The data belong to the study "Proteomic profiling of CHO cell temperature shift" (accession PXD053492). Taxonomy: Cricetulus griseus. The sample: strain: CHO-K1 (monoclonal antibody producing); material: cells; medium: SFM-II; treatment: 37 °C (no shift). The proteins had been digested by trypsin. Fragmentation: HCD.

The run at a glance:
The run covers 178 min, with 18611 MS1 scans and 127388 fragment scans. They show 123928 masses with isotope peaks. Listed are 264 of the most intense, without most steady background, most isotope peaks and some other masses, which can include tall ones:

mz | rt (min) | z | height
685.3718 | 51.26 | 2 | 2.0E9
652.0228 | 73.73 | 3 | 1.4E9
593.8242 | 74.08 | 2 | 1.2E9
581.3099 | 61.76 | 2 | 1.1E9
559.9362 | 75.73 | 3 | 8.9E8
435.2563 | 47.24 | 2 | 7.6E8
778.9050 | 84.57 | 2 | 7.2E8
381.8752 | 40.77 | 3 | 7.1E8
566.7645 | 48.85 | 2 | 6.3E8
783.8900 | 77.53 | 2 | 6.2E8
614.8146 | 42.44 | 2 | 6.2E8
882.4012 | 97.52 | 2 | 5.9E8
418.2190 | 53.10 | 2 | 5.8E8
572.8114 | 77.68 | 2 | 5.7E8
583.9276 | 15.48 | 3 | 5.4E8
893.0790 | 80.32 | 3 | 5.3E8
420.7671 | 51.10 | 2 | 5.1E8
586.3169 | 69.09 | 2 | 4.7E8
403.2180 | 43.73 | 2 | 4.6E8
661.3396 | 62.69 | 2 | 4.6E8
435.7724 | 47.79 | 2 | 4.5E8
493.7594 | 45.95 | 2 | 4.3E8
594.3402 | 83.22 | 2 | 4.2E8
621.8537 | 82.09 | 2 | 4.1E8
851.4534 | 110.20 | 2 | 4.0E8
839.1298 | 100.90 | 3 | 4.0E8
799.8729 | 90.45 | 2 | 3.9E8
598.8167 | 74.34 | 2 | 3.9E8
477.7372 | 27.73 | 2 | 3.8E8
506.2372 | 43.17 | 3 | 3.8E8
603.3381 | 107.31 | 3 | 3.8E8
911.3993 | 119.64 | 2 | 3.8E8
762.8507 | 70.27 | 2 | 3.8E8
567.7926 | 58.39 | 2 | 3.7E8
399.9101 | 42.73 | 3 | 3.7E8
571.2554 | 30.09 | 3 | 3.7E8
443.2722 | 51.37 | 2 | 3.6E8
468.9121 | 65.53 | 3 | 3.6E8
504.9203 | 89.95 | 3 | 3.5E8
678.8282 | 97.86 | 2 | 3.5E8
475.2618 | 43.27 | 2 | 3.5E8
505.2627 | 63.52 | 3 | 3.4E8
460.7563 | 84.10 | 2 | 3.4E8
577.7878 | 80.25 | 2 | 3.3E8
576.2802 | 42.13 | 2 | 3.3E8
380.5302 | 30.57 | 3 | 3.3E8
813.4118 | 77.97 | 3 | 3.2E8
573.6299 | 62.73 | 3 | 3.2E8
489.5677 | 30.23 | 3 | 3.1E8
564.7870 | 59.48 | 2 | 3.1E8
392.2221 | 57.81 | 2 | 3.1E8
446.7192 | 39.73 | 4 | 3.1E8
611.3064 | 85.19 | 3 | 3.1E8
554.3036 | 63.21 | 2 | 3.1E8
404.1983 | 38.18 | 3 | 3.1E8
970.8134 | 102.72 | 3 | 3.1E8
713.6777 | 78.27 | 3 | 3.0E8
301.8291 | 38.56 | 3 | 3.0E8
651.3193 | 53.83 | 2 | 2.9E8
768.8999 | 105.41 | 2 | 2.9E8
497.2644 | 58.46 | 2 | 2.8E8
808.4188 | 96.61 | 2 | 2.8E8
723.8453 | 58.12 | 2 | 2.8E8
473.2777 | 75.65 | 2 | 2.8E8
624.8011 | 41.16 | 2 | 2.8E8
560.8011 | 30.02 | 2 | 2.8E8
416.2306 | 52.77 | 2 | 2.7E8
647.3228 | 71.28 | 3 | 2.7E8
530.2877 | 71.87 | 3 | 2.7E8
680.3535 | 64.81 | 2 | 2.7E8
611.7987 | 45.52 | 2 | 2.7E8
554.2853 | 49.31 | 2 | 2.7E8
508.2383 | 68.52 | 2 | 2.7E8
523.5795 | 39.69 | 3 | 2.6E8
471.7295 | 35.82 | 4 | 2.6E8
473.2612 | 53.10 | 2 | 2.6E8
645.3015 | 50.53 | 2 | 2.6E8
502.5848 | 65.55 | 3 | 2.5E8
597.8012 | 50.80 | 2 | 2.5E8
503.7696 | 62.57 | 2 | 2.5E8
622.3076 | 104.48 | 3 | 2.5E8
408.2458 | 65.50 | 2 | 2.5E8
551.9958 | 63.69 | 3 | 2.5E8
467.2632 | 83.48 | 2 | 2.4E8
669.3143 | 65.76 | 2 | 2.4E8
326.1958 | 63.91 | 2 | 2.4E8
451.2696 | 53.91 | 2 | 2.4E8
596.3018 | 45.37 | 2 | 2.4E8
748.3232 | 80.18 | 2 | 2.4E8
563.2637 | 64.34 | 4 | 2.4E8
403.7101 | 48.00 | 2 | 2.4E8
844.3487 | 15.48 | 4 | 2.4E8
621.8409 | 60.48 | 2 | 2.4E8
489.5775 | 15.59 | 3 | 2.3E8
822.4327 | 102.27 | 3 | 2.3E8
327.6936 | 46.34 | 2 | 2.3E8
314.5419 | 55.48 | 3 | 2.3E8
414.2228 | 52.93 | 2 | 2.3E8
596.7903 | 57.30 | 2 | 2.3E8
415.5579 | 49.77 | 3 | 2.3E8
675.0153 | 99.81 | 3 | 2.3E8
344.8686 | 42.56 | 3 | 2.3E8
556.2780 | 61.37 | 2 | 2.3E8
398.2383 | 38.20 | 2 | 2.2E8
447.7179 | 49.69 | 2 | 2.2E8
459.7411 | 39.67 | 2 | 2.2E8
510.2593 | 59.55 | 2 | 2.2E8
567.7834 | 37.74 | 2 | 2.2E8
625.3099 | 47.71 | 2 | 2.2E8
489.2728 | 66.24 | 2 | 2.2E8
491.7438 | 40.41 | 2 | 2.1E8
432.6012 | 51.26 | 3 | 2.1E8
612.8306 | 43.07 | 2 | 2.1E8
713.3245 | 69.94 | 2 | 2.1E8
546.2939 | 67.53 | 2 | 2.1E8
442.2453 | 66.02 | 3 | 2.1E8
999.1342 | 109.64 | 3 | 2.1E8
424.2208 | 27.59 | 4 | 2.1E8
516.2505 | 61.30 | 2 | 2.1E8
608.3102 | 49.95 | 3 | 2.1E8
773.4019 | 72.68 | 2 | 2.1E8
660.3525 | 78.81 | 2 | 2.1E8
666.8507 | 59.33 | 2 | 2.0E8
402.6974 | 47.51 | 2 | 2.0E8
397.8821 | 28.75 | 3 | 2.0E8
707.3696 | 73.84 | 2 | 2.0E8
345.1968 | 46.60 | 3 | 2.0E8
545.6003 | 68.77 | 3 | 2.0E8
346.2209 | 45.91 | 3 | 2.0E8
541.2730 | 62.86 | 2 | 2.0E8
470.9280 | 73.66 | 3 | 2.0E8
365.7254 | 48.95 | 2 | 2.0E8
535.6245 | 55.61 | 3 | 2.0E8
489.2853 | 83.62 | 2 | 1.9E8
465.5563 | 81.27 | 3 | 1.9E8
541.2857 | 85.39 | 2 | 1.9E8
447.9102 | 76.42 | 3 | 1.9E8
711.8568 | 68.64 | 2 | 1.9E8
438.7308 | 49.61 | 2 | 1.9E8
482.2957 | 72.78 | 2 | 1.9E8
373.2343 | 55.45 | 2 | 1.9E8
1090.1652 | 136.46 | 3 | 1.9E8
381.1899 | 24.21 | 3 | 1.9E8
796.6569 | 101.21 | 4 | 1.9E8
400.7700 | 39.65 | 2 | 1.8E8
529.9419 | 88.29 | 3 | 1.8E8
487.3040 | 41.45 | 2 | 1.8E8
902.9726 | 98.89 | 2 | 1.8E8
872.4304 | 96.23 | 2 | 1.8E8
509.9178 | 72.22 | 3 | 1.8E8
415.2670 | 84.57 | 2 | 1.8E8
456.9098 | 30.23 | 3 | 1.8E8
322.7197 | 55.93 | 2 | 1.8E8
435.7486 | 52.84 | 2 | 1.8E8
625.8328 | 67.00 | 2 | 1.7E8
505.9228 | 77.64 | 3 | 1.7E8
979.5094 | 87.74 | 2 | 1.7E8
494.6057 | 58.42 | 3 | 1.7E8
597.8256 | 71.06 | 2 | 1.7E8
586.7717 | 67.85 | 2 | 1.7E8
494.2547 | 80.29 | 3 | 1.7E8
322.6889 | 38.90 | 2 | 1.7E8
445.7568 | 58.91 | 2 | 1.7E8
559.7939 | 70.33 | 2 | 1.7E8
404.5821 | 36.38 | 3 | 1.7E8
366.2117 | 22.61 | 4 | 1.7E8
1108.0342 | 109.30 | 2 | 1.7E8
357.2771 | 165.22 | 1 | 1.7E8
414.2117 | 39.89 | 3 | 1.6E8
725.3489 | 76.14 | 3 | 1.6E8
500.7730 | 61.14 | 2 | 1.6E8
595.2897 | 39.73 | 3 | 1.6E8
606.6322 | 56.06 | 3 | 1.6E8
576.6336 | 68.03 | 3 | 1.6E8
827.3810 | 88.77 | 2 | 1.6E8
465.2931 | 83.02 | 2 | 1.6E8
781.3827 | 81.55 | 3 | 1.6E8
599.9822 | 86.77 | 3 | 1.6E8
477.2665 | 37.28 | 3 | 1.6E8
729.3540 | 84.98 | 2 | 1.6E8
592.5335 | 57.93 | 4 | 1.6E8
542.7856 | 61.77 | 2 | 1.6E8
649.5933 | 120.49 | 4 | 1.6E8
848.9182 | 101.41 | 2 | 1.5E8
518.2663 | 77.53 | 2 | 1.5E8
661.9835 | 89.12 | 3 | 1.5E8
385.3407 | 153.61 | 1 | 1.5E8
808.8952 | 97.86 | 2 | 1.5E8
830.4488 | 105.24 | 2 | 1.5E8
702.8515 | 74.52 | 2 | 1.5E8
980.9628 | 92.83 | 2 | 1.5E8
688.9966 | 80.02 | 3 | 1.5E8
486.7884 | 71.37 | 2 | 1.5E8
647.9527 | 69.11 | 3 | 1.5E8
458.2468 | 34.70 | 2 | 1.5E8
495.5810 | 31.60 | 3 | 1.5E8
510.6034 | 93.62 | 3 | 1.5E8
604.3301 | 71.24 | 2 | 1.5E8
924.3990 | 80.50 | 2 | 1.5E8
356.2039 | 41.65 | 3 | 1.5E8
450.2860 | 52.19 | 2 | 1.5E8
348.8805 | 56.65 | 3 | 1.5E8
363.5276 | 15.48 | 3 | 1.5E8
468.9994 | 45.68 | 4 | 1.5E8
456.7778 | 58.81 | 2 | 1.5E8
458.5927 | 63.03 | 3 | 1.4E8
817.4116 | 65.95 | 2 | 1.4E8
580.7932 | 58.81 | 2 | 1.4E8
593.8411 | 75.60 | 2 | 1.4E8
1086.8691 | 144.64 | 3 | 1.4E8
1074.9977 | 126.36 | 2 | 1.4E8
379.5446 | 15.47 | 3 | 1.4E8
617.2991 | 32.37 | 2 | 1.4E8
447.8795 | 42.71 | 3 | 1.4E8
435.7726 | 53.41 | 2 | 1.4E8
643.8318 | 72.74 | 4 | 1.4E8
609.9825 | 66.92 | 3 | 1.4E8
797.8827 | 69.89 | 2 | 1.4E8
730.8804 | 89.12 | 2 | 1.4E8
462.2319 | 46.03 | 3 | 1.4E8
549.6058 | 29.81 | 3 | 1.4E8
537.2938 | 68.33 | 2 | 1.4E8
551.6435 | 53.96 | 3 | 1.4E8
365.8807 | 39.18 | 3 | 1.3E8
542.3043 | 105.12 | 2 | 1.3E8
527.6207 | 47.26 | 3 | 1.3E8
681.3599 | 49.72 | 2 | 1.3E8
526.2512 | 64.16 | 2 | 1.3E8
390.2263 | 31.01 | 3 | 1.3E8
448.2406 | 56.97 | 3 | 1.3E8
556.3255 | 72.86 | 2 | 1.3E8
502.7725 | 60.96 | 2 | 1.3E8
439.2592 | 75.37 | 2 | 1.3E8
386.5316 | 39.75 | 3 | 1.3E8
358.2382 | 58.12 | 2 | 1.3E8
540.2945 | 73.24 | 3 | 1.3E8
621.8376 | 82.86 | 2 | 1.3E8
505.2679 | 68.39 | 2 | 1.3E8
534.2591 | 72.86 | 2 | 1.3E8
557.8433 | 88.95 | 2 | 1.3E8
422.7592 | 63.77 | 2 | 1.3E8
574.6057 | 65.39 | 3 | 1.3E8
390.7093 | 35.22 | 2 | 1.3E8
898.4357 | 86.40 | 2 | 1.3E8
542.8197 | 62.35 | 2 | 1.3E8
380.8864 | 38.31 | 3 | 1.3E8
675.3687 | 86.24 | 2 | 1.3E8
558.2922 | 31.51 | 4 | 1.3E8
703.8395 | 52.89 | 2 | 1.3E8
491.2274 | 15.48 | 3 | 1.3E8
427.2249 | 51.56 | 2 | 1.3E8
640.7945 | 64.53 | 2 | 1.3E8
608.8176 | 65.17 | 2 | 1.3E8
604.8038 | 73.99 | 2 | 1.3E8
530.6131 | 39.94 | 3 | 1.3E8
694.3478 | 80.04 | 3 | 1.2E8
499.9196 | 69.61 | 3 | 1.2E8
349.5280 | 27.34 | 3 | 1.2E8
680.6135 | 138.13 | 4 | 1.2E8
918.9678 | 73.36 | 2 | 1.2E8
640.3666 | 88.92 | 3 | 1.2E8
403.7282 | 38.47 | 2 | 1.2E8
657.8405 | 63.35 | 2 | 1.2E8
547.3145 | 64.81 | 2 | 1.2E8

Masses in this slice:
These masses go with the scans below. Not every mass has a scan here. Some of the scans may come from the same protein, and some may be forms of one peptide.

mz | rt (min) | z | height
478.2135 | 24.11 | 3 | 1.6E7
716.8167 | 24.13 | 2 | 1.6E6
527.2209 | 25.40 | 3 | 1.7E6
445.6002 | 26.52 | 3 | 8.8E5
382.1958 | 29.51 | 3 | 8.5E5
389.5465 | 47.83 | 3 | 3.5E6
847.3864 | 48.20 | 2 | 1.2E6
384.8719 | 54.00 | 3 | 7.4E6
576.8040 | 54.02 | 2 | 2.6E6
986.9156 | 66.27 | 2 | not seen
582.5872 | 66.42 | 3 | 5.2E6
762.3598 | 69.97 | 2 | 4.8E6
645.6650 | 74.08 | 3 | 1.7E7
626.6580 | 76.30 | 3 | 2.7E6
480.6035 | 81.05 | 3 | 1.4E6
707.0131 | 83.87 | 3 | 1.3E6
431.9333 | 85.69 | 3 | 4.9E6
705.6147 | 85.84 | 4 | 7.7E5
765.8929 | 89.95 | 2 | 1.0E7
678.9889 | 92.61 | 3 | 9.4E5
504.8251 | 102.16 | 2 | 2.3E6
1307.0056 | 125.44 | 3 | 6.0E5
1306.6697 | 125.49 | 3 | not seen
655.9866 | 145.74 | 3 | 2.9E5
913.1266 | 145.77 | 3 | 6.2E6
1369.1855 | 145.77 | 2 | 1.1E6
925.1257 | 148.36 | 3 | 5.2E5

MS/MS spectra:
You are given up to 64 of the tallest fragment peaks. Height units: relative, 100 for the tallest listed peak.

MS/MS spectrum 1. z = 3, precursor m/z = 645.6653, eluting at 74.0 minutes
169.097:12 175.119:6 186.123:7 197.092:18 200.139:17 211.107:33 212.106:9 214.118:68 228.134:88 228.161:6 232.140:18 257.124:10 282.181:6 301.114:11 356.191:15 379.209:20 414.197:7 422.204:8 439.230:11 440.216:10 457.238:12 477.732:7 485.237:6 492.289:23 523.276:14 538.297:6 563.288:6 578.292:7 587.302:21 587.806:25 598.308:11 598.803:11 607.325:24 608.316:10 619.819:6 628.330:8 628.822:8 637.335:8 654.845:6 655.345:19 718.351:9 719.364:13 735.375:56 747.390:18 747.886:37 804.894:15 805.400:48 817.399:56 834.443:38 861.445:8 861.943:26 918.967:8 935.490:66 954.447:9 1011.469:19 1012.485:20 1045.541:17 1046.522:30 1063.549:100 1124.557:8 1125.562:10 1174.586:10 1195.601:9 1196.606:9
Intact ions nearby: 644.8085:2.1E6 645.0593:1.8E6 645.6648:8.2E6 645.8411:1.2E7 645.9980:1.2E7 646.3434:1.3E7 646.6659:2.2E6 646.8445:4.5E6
Candidate: VNIDGGAIALGHPLGASGC[Carbamidomethyl]R
How sure: confident, 99%
Assignments: 175.119 y1, 186.123 a2, 197.092 b2-NH3, 214.118 b2, 301.114 internal DGGA, 477.732 y9(2+), 598.308 y12(2+), 608.316 b13(2+), 654.845 y13(2+), 747.390 y16(2+), 804.894 y17(2+), 817.399 y8, 861.445 y18(2+), 954.447 y9, 1011.469 y10, 1124.557 y11, 1125.562 y11 isotope, 1195.601 y12, 1196.606 y12 isotope
Probable co-eluting peptide: VQQTVQDLFGR, 2+, precursor 645.84. Ions: 228.134 b2, 232.140 y2, 356.191 b3, 379.209 y3, 457.238 b4, 492.289 y4, 735.375 y6, 834.443 y7, 935.490 y8, 1063.549 y9

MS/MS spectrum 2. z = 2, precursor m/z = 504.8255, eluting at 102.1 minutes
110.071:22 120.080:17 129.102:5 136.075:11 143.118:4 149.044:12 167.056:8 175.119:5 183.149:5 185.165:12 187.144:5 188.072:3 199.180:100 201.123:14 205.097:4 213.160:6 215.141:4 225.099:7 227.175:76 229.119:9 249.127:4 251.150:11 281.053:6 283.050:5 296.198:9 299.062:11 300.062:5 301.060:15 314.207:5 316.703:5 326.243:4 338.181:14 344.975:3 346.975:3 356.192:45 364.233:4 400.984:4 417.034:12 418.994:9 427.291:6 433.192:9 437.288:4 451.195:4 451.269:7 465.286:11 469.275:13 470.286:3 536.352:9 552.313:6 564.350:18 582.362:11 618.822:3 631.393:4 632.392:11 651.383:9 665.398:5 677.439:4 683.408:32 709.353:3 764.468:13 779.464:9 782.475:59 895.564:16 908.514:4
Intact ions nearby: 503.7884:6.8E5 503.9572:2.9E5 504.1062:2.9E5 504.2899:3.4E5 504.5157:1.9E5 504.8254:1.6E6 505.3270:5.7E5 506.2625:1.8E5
Candidate: ILVTLLHSL
How sure: confident, 99%
Assignments: 110.071 imm(H), 185.165 internal LV-CO, 187.144 internal TL-CO, 199.180 a2, 201.123 y2-H2O, 213.160 internal LV, 215.141 internal TL, 225.099 internal HS, 227.175 b2, 251.150 internal LH, 296.198 internal LVT-H2O, 314.207 internal LVT, 326.243 b3, 338.181 y3-H2O, 356.192 y3, 364.233 internal LLH, 427.291 b4, 451.269 y4-H2O, 469.275 y4, 564.350 y5-H2O, 582.362 y5, 665.398 y6-H2O, 683.408 y6, 764.468 y7-H2O, 782.475 y7, 895.564 y8

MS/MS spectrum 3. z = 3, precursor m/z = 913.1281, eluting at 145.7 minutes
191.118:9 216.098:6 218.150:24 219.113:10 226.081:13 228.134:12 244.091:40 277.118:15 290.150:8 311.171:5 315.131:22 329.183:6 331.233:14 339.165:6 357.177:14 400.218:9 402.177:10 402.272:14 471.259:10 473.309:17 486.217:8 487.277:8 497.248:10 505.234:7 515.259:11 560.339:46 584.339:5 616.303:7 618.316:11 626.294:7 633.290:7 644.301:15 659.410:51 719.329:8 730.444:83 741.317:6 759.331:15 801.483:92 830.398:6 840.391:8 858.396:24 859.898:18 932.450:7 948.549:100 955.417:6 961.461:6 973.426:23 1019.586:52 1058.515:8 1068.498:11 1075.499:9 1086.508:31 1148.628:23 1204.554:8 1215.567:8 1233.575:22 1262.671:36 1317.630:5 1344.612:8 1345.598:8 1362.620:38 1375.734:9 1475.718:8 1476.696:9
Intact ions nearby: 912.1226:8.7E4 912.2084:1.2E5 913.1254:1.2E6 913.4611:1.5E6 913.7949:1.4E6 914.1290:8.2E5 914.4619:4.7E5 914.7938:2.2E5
Candidate: AGWSLEDVDLFEINEAFAAVSAAIAK
How sure: confident, 99%
Assignments: 191.118 internal AF-CO, 216.098 internal NE-CO, 218.150 y2, 219.113 internal AF, 226.081 internal NE-H2O, 228.134 internal IN, 244.091 internal NE, 277.118 internal FE, 290.150 internal AFA, 315.131 internal NEA, 329.183 internal AAVS, 331.233 y3, 339.165 internal EIN-H2O, 357.177 internal EIN, 402.177 b4, 402.272 y4, 473.309 y5, 486.217 internal EINE, 497.248 b5-H2O, 515.259 b5, 560.339 y6, 626.294 b6-H2O, 644.301 b6, 659.410 y7, 730.444 y8, 741.317 b7-H2O, 759.331 b7, 801.483 y9, 830.398 a8, 840.391 b8-H2O, 858.396 b8, 948.549 y10, 955.417 b9-H2O, 973.426 b9, 1019.586 y11, 1058.515 a10, 1068.498 b10-H2O, 1086.508 b10, 1148.628 y12, 1215.567 b11-H2O, 1233.575 b11, 1262.671 y13, 1344.612 b12-H2O, 1362.620 b12

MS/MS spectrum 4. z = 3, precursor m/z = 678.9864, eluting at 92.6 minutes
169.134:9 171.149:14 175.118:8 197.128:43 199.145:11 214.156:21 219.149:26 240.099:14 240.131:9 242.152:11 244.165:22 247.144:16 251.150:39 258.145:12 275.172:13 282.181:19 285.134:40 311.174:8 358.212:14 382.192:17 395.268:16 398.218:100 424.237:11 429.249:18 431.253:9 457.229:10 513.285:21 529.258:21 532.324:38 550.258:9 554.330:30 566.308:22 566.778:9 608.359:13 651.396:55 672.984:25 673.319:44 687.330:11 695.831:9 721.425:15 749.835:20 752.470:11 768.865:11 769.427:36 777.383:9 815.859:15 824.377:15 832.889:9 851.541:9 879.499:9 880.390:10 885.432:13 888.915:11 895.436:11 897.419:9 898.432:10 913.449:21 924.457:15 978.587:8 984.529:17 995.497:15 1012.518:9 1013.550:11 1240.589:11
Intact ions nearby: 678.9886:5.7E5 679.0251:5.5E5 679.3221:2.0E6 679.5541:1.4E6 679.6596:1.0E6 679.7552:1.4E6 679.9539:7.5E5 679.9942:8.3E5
Candidate: QLEQEQFHAFEEMIQK
How sure: confident, 99%
Assignments: 214.156 a2, 242.152 b2, 258.145 y2-NH3, 275.172 y2, 566.778 y9(2+), 672.984 parent-H2O(3+), 673.319 parent-NH3(3+), 695.831 y11-NH3(2+), 749.835 b12-H2O(2+), 768.865 y12(2+), 777.383 y6, 815.859 b13-NH3(2+), 824.377 y13-NH3(2+), 832.889 y13(2+), 888.915 y14-NH3(2+), 897.419 y14(2+), 924.457 y7, 995.497 y8, 1240.589 b10-H2O
Probable co-eluting peptide: IMHFPTWVDLKGEDSVPDTVHHVVVPVNPK, 5+, precursor 679.35. Ions: 244.165 y2, 358.212 y3, 382.192 b3, 529.258 b4, 554.330 y5, 752.470 y7, 851.541 y8, 913.449 b7, 1012.518 b8

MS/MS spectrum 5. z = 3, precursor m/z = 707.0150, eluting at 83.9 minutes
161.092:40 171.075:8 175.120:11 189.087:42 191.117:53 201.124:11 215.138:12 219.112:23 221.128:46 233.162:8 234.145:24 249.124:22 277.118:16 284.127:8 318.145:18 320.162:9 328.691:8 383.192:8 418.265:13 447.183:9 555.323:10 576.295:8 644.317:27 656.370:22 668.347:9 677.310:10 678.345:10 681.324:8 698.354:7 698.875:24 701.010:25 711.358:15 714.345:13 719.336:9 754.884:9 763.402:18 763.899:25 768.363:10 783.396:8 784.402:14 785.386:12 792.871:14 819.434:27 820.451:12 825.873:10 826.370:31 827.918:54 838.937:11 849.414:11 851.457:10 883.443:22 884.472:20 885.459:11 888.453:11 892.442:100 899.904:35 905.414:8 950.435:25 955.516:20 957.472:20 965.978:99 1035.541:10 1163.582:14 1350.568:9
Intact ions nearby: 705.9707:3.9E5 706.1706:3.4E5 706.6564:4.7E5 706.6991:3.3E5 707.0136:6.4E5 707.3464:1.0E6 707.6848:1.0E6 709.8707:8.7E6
Candidate: STFEEEGREVADITHALSK
How sure: confident, 99%
Assignments: 161.092 a2, 171.075 b2-H2O, 189.087 b2, 201.124 y4-NH3(2+), 215.138 internal IT, 221.128 internal TF-CO, 234.145 y2, 249.124 internal TF, 277.118 internal FE, 318.145 b3-H2O, 328.691 y6(2+), 418.265 y4, 447.183 b4-H2O, 555.323 y5, 644.317 y17(3+), 656.370 y6, 698.875 y13(2+), 701.010 parent-H2O(3+), 754.884 y14-NH3(2+), 763.402 y14(2+), 763.899 y14(2+) isotope, 827.918 y15(2+), 883.443 y16-H2O(2+), 884.472 y8, 892.442 y16(2+), 955.516 y9, 957.472 y17-NH3(2+), 965.978 y17(2+), 1350.568 b12

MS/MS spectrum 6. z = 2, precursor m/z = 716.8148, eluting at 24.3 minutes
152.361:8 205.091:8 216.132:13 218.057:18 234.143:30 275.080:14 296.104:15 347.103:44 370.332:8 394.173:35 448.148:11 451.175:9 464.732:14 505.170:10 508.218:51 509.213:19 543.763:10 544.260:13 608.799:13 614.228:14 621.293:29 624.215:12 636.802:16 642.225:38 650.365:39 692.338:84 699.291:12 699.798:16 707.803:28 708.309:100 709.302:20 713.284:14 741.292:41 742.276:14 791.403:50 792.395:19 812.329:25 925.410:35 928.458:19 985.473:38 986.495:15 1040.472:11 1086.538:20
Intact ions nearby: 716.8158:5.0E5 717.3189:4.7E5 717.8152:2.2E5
Candidate: C[Carbamidomethyl]GETGHVAINC[Carbamidomethyl]SK
How sure: confident, 99%
Assignments: 216.132 y2-H2O, 218.057 b2, 234.143 y2, 275.080 internal NC[Carbamidomethyl], 347.103 b3, 394.173 y3, 448.148 b4, 464.732 y8(2+), 505.170 b5, 508.218 y4, 543.763 y10(2+), 614.228 a6, 621.293 y5, 624.215 b6-H2O, 636.802 y12(2+), 642.225 b6, 692.338 y6, 707.803 parent-H2O(2+), 708.309 parent-NH3(2+), 741.292 b7, 791.403 y7, 812.329 b8, 925.410 b9, 928.458 y8, 985.473 y9, 1086.538 y10

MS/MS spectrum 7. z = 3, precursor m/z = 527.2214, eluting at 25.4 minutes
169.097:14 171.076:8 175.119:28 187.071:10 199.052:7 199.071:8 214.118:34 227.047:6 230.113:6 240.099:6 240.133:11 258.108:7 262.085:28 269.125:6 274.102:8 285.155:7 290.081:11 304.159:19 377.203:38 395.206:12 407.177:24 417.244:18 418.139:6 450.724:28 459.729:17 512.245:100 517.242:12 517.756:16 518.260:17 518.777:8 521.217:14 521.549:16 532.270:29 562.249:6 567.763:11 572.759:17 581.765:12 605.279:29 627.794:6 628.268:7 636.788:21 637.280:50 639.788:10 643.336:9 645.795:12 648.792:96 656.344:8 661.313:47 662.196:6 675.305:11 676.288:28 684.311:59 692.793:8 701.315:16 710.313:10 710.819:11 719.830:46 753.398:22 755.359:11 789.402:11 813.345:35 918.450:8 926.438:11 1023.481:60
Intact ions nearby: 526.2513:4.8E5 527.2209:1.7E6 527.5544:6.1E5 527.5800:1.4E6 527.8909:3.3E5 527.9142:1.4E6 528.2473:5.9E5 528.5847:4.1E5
Candidate: C[Carbamidomethyl]EQEDEKEDLER
How sure: confident, 99%
Assignments: 175.119 y1, 262.085 a2, 290.081 b2, 304.159 y2, 395.206 y6(2+), 417.244 y3, 418.139 b3, 450.724 y7-H2O(2+), 459.729 y7(2+), 517.242 y8(2+), 521.217 parent-H2O(3+), 521.549 parent-NH3(3+), 532.270 y4, 572.759 y9-H2O(2+), 581.765 y9(2+), 636.788 y10-H2O(2+), 637.280 y10-NH3(2+), 645.795 y10(2+), 661.313 y5, 662.196 b5, 701.315 y11-H2O(2+), 710.313 y11(2+), 710.819 y11(2+) isotope, 789.402 y6, 918.450 y7
Probable co-eluting peptide: AAAASGEPLHNEEER, 3+, precursor 527.58. Ions: 214.118 b3, 285.155 b4, 562.249 y4, 676.288 y5, 813.345 y6, 1023.481 y8

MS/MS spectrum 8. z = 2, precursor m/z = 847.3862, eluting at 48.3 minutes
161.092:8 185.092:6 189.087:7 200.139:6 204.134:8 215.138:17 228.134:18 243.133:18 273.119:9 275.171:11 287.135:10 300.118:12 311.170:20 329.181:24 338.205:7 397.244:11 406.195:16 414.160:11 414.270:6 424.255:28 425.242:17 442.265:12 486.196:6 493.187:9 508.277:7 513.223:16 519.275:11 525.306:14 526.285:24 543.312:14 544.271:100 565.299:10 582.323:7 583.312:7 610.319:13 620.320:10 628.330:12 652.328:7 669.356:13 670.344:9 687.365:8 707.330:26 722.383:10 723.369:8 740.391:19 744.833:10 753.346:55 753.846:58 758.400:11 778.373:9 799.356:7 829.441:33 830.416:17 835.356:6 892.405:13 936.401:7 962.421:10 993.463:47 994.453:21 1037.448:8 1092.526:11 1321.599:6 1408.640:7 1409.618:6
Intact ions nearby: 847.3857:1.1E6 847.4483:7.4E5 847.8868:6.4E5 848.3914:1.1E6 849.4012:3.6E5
Candidate: TSPSDNVTNAYPGDAGK
How sure: confident, 99%
Assignments: 161.092 a2, 189.087 b2, 204.134 y2, 275.171 y3, 287.135 internal TNA, 300.118 internal PSD, 414.160 internal PSDN, 544.271 y6, 707.330 y7, 744.833 y15-NH3(2+), 753.346 y15(2+), 753.846 y15(2+) isotope, 778.373 y8, 892.405 y9, 993.463 y10, 1092.526 y11, 1321.599 y13, 1408.640 y14

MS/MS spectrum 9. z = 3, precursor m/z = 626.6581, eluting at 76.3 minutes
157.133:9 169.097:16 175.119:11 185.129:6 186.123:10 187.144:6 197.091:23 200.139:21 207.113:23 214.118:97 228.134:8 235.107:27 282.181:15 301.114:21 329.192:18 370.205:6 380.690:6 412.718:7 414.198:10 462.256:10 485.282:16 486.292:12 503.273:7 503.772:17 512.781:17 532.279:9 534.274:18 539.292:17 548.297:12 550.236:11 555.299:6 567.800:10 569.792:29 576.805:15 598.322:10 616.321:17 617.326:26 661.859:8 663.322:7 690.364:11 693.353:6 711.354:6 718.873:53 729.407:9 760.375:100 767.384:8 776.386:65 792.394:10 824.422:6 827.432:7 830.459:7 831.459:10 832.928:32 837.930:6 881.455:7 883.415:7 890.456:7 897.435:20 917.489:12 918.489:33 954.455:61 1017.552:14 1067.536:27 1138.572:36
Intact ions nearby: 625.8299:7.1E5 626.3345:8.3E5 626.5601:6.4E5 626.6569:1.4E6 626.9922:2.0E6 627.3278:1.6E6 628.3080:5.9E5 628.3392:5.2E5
Relative to scan 1, the neutral mass is about 57.02 Da lighter. Shared peaks include that scan's b2 and y1. Moved by the same mass: scan 1's y8 to 760.375, y9 to 897.435, y10 to 954.455, y11 to 1067.536, y12 to 1138.572.
Candidate: VNIDGGAIALGHPLGASGCR
How sure: confident, 99%
Assignments: 157.133 internal AI-CO, 175.119 y1, 185.129 internal AI, 186.123 a2, 197.091 b2-NH3, 200.139 internal NI-CO, 214.118 b2, 228.134 internal NI, 301.114 internal DGGA, 380.690 y8(2+), 534.274 y11(2+), 550.236 y6, 569.792 y12(2+), 617.326 y13-H2O(2+), 661.859 y14(2+), 663.322 y7, 690.364 y15(2+), 718.873 y16(2+), 760.375 y8, 767.384 y17-H2O(2+), 776.386 y17(2+), 824.422 y18-NH3(2+), 832.928 y18(2+), 897.435 y9, 954.455 y10, 1067.536 y11, 1138.572 y12

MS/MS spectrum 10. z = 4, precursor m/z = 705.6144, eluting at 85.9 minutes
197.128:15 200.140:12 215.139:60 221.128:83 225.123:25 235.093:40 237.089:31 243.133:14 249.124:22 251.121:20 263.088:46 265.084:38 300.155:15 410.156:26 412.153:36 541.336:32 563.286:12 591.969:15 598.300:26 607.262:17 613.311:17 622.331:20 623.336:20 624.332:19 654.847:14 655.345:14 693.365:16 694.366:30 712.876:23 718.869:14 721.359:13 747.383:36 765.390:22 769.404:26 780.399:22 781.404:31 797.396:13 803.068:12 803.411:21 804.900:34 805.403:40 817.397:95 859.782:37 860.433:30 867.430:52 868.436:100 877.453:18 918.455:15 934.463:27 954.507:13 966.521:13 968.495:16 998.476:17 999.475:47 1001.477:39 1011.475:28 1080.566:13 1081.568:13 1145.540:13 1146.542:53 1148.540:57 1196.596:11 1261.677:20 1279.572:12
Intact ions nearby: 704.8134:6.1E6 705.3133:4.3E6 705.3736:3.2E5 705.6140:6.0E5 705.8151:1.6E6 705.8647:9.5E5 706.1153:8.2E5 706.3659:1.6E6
Relative to scan 1, the neutral mass is about 884.45 Da heavier. Shared peaks include that scan's y8, y10, y12(2+), y13(2+), y16(2+) and y17(2+).
Candidate: ELGLNTEKVNIDGGAIALGHPLGASGC[Carbamidomethyl]R
How sure: fairly confident, 90%
Assignments: 215.139 a2, 225.123 b2-H2O, 243.133 b2, 300.155 b3, 598.300 y12(2+), 607.262 y6, 654.847 y13(2+), 655.345 b12-NH3(2+), 718.869 y15(2+), 747.383 y16(2+), 803.068 y24(3+), 804.900 y17(2+), 805.403 y17(2+) isotope, 817.397 y8, 859.782 y26(3+), 868.436 b8-NH3, 918.455 y19(2+), 966.521 b9-H2O, 1011.475 y10, 1080.566 b10-H2O, 1081.568 b10-NH3
Probable co-eluting peptide: MMFMSSATAFQR, 2+, precursor 704.31. Ions: 263.088 b2, 410.156 b3, 622.331 y5, 693.365 y6, 780.399 y7, 867.430 y8, 998.476 y9, 1145.540 y10

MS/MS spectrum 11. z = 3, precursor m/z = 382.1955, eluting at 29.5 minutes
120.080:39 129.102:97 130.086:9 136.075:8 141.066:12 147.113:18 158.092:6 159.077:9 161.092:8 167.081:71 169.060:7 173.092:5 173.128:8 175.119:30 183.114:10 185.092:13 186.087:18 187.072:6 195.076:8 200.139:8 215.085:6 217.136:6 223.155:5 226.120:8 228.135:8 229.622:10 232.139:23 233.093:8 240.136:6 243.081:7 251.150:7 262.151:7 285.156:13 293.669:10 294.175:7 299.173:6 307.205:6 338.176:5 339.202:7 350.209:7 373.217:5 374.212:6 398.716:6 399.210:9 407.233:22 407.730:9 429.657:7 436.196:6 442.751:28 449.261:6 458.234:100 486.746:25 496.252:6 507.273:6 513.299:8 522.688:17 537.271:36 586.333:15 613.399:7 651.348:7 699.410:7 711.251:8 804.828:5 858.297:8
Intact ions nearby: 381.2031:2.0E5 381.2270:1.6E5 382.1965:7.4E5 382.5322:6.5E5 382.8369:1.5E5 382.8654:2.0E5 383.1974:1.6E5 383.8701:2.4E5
Candidate: EMANLKPEGR
How sure: confident, 99%
Assignments: 158.092 y1-NH3, 175.119 y1, 229.622 y4(2+), 232.139 y2, 233.093 a2, 243.081 b2-H2O, 285.156 y5-NH3(2+), 293.669 y5(2+), 299.173 internal ANL, 350.209 y6(2+), 398.716 y7-NH3(2+), 407.233 y7(2+), 442.751 y8(2+), 458.234 y4, 586.333 y5, 699.410 y6

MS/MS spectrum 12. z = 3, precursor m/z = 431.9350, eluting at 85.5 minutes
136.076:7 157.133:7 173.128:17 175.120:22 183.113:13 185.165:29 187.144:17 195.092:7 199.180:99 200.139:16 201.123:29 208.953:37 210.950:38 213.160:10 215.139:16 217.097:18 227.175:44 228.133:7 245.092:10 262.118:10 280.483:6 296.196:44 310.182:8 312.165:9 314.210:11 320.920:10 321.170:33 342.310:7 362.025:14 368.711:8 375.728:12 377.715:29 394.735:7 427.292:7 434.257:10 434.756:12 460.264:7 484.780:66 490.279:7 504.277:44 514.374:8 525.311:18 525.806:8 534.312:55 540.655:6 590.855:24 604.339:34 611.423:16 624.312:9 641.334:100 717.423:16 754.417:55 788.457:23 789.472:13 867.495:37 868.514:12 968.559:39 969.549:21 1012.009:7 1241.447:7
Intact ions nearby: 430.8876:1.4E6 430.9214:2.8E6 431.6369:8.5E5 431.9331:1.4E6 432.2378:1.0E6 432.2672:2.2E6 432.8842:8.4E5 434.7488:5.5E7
Relative to scan 2, this peptide measures about 285.15 Da heavier. Recurring here: scan 2's b2 and b4. Shifted by that mass: scan 2's y3 to 641.334 (y5 here), y4 to 754.417 (y6 here), y5 to 867.495 (y7 here), y6 to 968.559 (y8 here).
Candidate: ILVTLLHSLER
How sure: confident, 99%
Assignments: 173.128 internal VT-CO, 175.120 y1, 183.113 internal VT-H2O, 185.165 internal LV-CO, 187.144 internal TL-CO, 199.180 a2, 201.123 internal VT, 213.160 internal LV, 215.139 internal TL, 227.175 b2, 296.196 internal LVT-H2O, 312.165 y5-H2O(2+), 314.210 internal LVT, 321.170 y5(2+), 368.711 y6-H2O(2+), 377.715 y6(2+), 427.292 b4, 434.257 y7(2+), 484.780 y8(2+), 504.277 y4, 525.311 y9-H2O(2+), 525.806 y9-NH3(2+), 534.312 y9(2+), 590.855 y10(2+), 624.312 y5-NH3, 641.334 y5, 754.417 y6, 867.495 y7, 968.559 y8

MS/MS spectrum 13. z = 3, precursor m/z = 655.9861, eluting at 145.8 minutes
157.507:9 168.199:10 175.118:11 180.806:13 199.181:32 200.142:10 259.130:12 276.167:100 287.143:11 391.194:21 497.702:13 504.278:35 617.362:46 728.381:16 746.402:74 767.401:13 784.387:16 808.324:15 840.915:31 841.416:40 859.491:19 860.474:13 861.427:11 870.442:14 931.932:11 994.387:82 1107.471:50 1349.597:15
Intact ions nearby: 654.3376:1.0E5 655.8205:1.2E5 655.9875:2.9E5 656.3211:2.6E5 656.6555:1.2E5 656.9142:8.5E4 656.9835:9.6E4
Candidate: DGLNEAWADLLELIDTR with a sodium ion in place of a proton (+21.982 Da); the site is not settled
How sure: fairly confident, 90%
Assignments: 175.118 y1, 276.167 y2, 391.194 y3, 504.278 y4, 617.362 y5, 746.402 y6, 808.324 b7, 840.915 y14(2+), 841.416 y14(2+) isotope, 859.491 y7, 994.387 b9, 1107.471 b10, 1349.597 b12

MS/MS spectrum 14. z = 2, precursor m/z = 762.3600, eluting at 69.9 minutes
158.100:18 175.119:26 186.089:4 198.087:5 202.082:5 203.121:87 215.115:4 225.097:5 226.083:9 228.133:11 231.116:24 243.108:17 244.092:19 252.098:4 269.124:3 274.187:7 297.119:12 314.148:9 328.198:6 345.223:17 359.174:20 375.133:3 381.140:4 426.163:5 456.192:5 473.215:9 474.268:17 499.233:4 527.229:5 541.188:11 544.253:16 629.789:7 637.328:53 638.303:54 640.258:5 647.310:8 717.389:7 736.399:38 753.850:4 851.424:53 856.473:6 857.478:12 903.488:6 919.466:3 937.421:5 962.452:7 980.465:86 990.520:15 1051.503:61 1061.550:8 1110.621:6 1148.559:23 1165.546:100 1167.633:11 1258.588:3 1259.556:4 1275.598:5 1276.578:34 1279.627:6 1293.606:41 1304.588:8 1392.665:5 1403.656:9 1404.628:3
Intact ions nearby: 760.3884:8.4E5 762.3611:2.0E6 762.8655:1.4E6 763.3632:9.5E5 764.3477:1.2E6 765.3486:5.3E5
Candidate: MVQNAEDVYEAVR
How sure: confident, 99%
Assignments: 175.119 y1, 186.089 internal NA, 203.121 a2, 215.115 internal QN-CO, 228.133 internal VQ, 231.116 b2, 243.108 internal QN, 274.187 y2, 314.148 internal QNA, 328.198 y3-NH3, 345.223 y3, 359.174 b3, 456.192 b4-NH3, 473.215 b4, 474.268 y4, 527.229 b5-NH3, 544.253 b5, 637.328 y5, 638.303 y11-H2O(2+), 647.310 y11(2+), 736.399 y6, 753.850 parent-NH3(2+), 851.424 y7, 962.452 y8-H2O, 980.465 y8, 1051.503 y9, 1165.546 y10, 1275.598 y11-H2O, 1276.578 y11-NH3, 1293.606 y11, 1392.665 y12

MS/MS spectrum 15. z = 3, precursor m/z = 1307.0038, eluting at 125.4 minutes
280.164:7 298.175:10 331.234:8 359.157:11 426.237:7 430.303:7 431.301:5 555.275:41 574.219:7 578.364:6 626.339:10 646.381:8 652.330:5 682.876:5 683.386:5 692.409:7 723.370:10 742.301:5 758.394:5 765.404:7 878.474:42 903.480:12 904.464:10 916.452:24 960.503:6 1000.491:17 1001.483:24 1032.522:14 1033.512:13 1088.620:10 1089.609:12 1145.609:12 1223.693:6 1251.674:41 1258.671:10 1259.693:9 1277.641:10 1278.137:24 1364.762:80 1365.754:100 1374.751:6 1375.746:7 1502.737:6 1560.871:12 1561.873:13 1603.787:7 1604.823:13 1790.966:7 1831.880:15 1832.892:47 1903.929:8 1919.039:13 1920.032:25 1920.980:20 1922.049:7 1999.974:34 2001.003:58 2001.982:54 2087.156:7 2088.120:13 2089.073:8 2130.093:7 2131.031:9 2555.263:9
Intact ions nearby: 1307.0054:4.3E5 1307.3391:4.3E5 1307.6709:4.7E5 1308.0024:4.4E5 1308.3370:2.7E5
Candidate: LTLLHNGEPLYIPVTQ[Deamidated]EPAPMTEDLLEEQSEVLAK
How sure: leaning, 80%
Runners-up: LTLLHNGEPLYIPVTQEPAPMTEDLLEEQSEVLAK as its M+1 isotope (doubtful, 10%)
Assignments (best match): 280.164 internal PVT-H2O, 298.175 internal PVT, 331.234 y3, 430.303 y4, 574.219 internal PMTED, 578.364 b5, 626.339 b11(2+), 646.381 y6, 682.876 b12(2+), 692.409 b6, 878.474 b8, 903.480 y8, 916.452 y16(2+), 960.503 b17(2+), 1000.491 y18(2+), 1032.522 y9, 1088.620 b10, 1145.609 y10, 1251.674 b11, 1258.671 y11, 1278.137 y23(2+), 1364.762 b12, 1365.754 b12 isotope, 1502.737 y13, 1560.871 b14, 1561.873 b14 isotope, 1603.787 y14, 1790.966 b16, 1831.880 y16, 1920.032 b17, 1999.974 y18, 2088.120 b19, 2555.263 y23

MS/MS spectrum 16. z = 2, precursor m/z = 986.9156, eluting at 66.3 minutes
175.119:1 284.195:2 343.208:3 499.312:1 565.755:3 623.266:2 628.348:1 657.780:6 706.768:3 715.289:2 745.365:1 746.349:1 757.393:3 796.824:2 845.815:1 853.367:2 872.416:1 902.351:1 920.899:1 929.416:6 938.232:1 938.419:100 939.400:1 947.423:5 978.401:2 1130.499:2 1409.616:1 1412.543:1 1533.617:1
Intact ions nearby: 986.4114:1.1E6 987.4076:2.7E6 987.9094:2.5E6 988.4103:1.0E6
Candidate: MAETMDTSEMVNGAAEQR as its M+2 isotope
How sure: tentative, 55%
Runners-up: MAETMDTSEMVN[Deamidated]GAAEQR as its M+1 isotope (doubtful, 5%)
Assignments (best match): 175.119 y1, 745.365 y7

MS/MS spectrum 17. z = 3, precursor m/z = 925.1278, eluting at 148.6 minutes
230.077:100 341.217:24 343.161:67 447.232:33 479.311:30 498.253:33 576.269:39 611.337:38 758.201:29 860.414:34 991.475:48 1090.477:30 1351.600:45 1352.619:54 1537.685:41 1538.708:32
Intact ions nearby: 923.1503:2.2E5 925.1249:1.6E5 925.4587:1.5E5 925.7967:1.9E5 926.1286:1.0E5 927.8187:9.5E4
Candidate: NDLPETAVIGLLWTC[Carbamidomethyl]VMNAVEWNK
How sure: fairly confident, 90%
Assignments: 230.077 b2, 341.217 internal AVIG, 343.161 b3, 447.232 y3, 498.253 internal PETAV, 576.269 y4, 611.337 internal PETAVI, 860.414 y7, 991.475 y8, 1351.600 y11, 1537.685 y12

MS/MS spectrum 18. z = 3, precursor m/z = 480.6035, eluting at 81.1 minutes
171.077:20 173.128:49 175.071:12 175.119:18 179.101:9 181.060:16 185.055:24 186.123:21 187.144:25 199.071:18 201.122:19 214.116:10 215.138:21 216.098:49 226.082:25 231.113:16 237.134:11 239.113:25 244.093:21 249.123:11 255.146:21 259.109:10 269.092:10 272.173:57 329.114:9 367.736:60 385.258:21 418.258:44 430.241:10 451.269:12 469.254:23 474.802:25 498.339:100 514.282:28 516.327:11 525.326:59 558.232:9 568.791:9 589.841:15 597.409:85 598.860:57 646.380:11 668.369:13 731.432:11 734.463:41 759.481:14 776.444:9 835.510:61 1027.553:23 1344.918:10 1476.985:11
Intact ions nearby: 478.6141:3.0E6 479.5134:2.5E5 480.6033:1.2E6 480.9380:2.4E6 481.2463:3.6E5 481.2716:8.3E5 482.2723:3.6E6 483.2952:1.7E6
Candidate: NEFTITHVLIPR
How sure: confident, 99%
Assignments: 175.119 y1, 187.144 internal TI-CO, 215.138 internal TI, 216.098 a2, 226.082 b2-H2O, 231.113 internal FT-H2O, 237.134 internal HV, 239.113 internal TH, 244.093 b2, 249.123 internal FT, 255.146 y2-NH3, 272.173 y2, 367.736 y6(2+), 385.258 y3, 418.258 y7(2+), 474.802 y8(2+), 498.339 y4, 516.327 y9-H2O(2+), 525.326 y9(2+), 597.409 y5, 598.860 y10(2+), 734.463 y6, 835.510 y7

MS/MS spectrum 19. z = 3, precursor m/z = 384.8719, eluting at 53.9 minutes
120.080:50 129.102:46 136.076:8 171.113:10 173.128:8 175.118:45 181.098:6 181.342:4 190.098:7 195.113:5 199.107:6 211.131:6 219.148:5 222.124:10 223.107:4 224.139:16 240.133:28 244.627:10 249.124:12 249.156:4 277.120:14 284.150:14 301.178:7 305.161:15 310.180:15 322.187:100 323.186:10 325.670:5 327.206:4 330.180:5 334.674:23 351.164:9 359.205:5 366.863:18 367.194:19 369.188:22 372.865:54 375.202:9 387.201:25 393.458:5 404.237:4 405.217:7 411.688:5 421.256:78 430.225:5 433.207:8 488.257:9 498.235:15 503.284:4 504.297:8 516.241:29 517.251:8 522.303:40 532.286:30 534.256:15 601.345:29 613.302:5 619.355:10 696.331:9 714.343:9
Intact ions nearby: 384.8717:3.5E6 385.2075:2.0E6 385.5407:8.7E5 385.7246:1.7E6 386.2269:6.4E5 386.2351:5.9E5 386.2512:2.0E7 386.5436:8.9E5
Candidate: EKFEPTVFR
How sure: confident, 99%
Assignments: 120.080 imm(F), 171.113 internal PT-CO, 175.118 y1, 181.098 internal PT-H2O, 199.107 internal PT, 211.131 y3(2+), 240.133 b2-H2O, 249.124 internal FE-CO, 277.120 internal FE, 301.178 y5-H2O(2+), 305.161 y2-NH3, 310.180 y5(2+), 322.187 y2, 387.201 b3-H2O, 405.217 b3, 421.256 y3, 503.284 y8-H2O(2+), 504.297 y4-H2O, 516.241 b4-H2O, 522.303 y4, 534.256 b4, 601.345 y5-H2O, 613.302 b5-H2O, 619.355 y5, 714.343 b6-H2O

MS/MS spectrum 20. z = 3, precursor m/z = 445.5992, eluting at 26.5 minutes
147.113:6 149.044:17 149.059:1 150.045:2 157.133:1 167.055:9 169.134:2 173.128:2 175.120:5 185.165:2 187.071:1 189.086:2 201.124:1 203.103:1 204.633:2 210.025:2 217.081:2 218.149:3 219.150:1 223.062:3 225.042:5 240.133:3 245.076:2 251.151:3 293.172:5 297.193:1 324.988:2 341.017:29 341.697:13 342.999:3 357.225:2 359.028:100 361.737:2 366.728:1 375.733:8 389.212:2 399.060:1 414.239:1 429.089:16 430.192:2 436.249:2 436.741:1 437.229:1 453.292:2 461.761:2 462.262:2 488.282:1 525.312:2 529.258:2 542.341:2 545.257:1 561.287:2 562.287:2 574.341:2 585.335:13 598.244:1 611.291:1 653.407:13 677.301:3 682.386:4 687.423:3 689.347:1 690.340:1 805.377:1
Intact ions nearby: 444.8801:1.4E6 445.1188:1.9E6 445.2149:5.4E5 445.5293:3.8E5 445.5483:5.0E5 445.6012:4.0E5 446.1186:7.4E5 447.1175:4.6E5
Candidate: TVRPAKPPVVDR
How sure: confident, 99%
Assignments: 173.128 a2, 175.120 y1, 201.124 b2, 293.172 y5(2+), 297.193 internal PAK, 341.697 y6(2+), 357.225 b3, 366.728 b7-H2O(2+), 375.733 b7(2+), 389.212 y3, 453.292 internal RPAK, 488.282 y4, 525.312 b5, 585.335 y5, 653.407 b6, 682.386 y6
Probable co-eluting peptide: KGDEVDGADEVAK, 3+, precursor 444.88. Ions: 147.113 y1, 218.149 y2, 430.192 b4, 529.258 b5, 561.287 y5, 689.347 y7

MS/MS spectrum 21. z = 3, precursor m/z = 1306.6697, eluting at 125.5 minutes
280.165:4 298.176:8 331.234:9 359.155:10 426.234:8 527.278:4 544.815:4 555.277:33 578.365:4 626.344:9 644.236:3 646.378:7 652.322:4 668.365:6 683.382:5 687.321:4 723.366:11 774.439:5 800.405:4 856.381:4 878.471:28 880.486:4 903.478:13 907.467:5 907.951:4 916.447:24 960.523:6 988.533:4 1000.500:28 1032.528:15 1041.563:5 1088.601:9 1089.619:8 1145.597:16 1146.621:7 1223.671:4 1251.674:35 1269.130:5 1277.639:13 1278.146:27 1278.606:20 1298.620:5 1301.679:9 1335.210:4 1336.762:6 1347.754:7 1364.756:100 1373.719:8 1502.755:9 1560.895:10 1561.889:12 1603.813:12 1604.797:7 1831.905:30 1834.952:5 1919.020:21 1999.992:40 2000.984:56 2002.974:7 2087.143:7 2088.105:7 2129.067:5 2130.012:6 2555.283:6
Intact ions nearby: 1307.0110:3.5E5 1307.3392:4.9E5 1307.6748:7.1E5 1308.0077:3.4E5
Candidate: LTLLHNGEPLYIPVTQEPAPMTEDLLEEQSEVLAK
How sure: confident, 99%
Assignments: 280.165 internal PVT-H2O, 298.176 internal PVT, 331.234 y3, 359.155 internal TQE, 426.234 internal PVTQ, 544.815 b10(2+), 555.277 internal PVTQE, 578.365 b5, 626.344 b11(2+), 646.378 y6, 774.439 y7, 878.471 b8, 903.478 y8, 907.951 y16-NH3(2+), 916.447 y16(2+), 1000.500 y18(2+), 1032.528 y9, 1088.601 b10, 1145.597 y10, 1251.674 b11, 1269.130 y23-NH3(2+), 1277.639 y23(2+), 1278.146 y23(2+) isotope, 1336.762 a12, 1347.754 b12-NH3, 1364.756 b12, 1373.719 y12, 1502.755 y13, 1560.895 b14, 1561.889 b14 isotope, 1603.813 y14, 1604.797 y29-H2O(2+), 1831.905 y16, 1919.020 b17, 1999.992 y18, 2000.984 y18 isotope, 2087.143 b19, 2129.067 y19

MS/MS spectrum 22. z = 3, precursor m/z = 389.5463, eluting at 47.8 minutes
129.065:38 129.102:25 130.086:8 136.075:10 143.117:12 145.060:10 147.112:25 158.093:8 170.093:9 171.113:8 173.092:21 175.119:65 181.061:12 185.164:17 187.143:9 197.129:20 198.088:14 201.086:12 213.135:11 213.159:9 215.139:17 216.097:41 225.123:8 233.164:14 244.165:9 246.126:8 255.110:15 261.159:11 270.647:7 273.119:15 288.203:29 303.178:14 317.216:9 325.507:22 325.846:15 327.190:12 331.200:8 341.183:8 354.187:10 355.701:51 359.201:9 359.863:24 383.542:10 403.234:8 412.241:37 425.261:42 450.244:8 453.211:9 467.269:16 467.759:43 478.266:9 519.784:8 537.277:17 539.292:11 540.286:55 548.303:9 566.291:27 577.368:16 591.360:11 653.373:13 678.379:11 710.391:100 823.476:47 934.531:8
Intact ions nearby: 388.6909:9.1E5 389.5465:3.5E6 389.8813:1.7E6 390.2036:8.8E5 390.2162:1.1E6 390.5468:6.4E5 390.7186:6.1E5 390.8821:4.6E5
Candidate: AGSQLGLDHLR
How sure: confident, 99%
Assignments: 129.065 b2, 143.117 internal LG-CO, 145.060 internal GS, 158.093 y1-NH3, 171.113 internal LG, 175.119 y1, 198.088 b3-H2O, 213.135 y3(2+), 216.097 b3, 255.110 internal GSQ-H2O, 270.647 y4(2+), 273.119 internal GSQ, 288.203 y2, 327.190 y5(2+), 355.701 y6(2+), 383.542 parent-H2O(3+), 403.234 y7-H2O(2+), 412.241 y7(2+), 425.261 y3, 467.269 y8-H2O(2+), 467.759 y8-NH3(2+), 519.784 y9(2+), 539.292 y10-H2O(2+), 540.286 y4, 548.303 y10(2+), 653.373 y5, 710.391 y6, 823.476 y7

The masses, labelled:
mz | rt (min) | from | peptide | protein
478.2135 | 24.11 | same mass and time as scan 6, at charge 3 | C[Carbamidomethyl]GETGHVAINC[Carbamidomethyl]SK | Cnbp
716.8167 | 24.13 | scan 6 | C[Carbamidomethyl]GETGHVAINC[Carbamidomethyl]SK | Cnbp
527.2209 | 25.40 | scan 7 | C[Carbamidomethyl]EQEDEKEDLER | Rab3gap1
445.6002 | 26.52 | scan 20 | TVRPAKPPVVDR | Actin, cytoplasmic 1 (A0A061HWQ2)
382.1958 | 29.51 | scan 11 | EMANLKPEGR | Rab3gap1
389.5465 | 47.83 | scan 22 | AGSQLGLDHLR | Rab3gap1
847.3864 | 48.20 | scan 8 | TSPSDNVTNAYPGDAGK | Rab3gap1
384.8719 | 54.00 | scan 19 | EKFEPTVFR | Bzw2
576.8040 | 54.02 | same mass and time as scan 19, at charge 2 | EKFEPTVFR | Bzw2
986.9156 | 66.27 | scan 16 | MAETMDTSEMVNGAAEQR as its M+2 isotope (uncertain) | Sptbn1, if the peptide is right
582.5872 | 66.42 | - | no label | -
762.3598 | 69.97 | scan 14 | MVQNAEDVYEAVR | Htra2
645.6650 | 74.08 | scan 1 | VNIDGGAIALGHPLGASGC[Carbamidomethyl]R | Acetyl-CoA acetyltransferase, cytosolic (G3HGP4)
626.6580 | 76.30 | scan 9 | VNIDGGAIALGHPLGASGCR | Acetyl-CoA acetyltransferase, cytosolic (G3HGP4)
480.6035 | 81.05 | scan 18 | NEFTITHVLIPR | Actin, cytoplasmic 1 (A0A061HWQ2)
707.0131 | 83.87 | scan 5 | STFEEEGREVADITHALSK | Rab3gap1
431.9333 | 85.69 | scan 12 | ILVTLLHSLER | Acetyl-CoA acetyltransferase, cytosolic (G3HGP4)
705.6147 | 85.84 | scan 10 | ELGLNTEKVNIDGGAIALGHPLGASGC[Carbamidomethyl]R | Acetyl-CoA acetyltransferase, cytosolic (G3HGP4)
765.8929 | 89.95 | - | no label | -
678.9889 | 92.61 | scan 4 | QLEQEQFHAFEEMIQK | Actin, cytoplasmic 1 (A0A061HWQ2)
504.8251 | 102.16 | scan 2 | ILVTLLHSL | Acetyl-CoA acetyltransferase, cytosolic (G3HGP4)
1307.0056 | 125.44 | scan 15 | LTLLHNGEPLYIPVTQ[Deamidated]EPAPMTEDLLEEQSEVLAK (uncertain) | Rab3gap1
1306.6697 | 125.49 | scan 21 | LTLLHNGEPLYIPVTQEPAPMTEDLLEEQSEVLAK | Rab3gap1
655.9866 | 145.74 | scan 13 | DGLNEAWADLLELIDTR + a sodium ion in place of a proton (+21.982 Da) (site open) | Sptbn1
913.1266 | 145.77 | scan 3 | AGWSLEDVDLFEINEAFAAVSAAIAK | Acetyl-CoA acetyltransferase, cytosolic (G3HGP4)
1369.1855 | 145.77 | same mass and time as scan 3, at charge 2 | AGWSLEDVDLFEINEAFAAVSAAIAK | Acetyl-CoA acetyltransferase, cytosolic (G3HGP4)
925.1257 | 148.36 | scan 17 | NDLPETAVIGLLWTC[Carbamidomethyl]VMNAVEWNK | Bzw2

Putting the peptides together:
- Scans 1, 2, 3, 9, 10 and 12: 5 peptides of Acetyl-CoA acetyltransferase, cytosolic (LOC100760000, G3HGP4). These scans cover residues 308-372 of its 397 residues.
- Scans 4, 18 and 20: 3 peptides of Actin, cytoplasmic 1 (H671_8g19562, A0A061HWQ2). These scans cover residues 210-225, 275-286 and 343-354 of its 870 residues.
- Scans 5, 7, 8, 11, 15, 21 and 22: 6 peptides of Rab3 GTPase-activating protein catalytic subunit (Rab3gap1, A0A8C2QMQ4). These scans cover residues 348-366, 535-562, 610-619, 626-660 and 858-869 of its 988 residues.
- Scans 17 and 19: 2 peptides of eIF5-mimic protein 1 (Bzw2, A0A3L7HHZ8). These scans cover residues 23-31 and 286-309 of its 419 residues.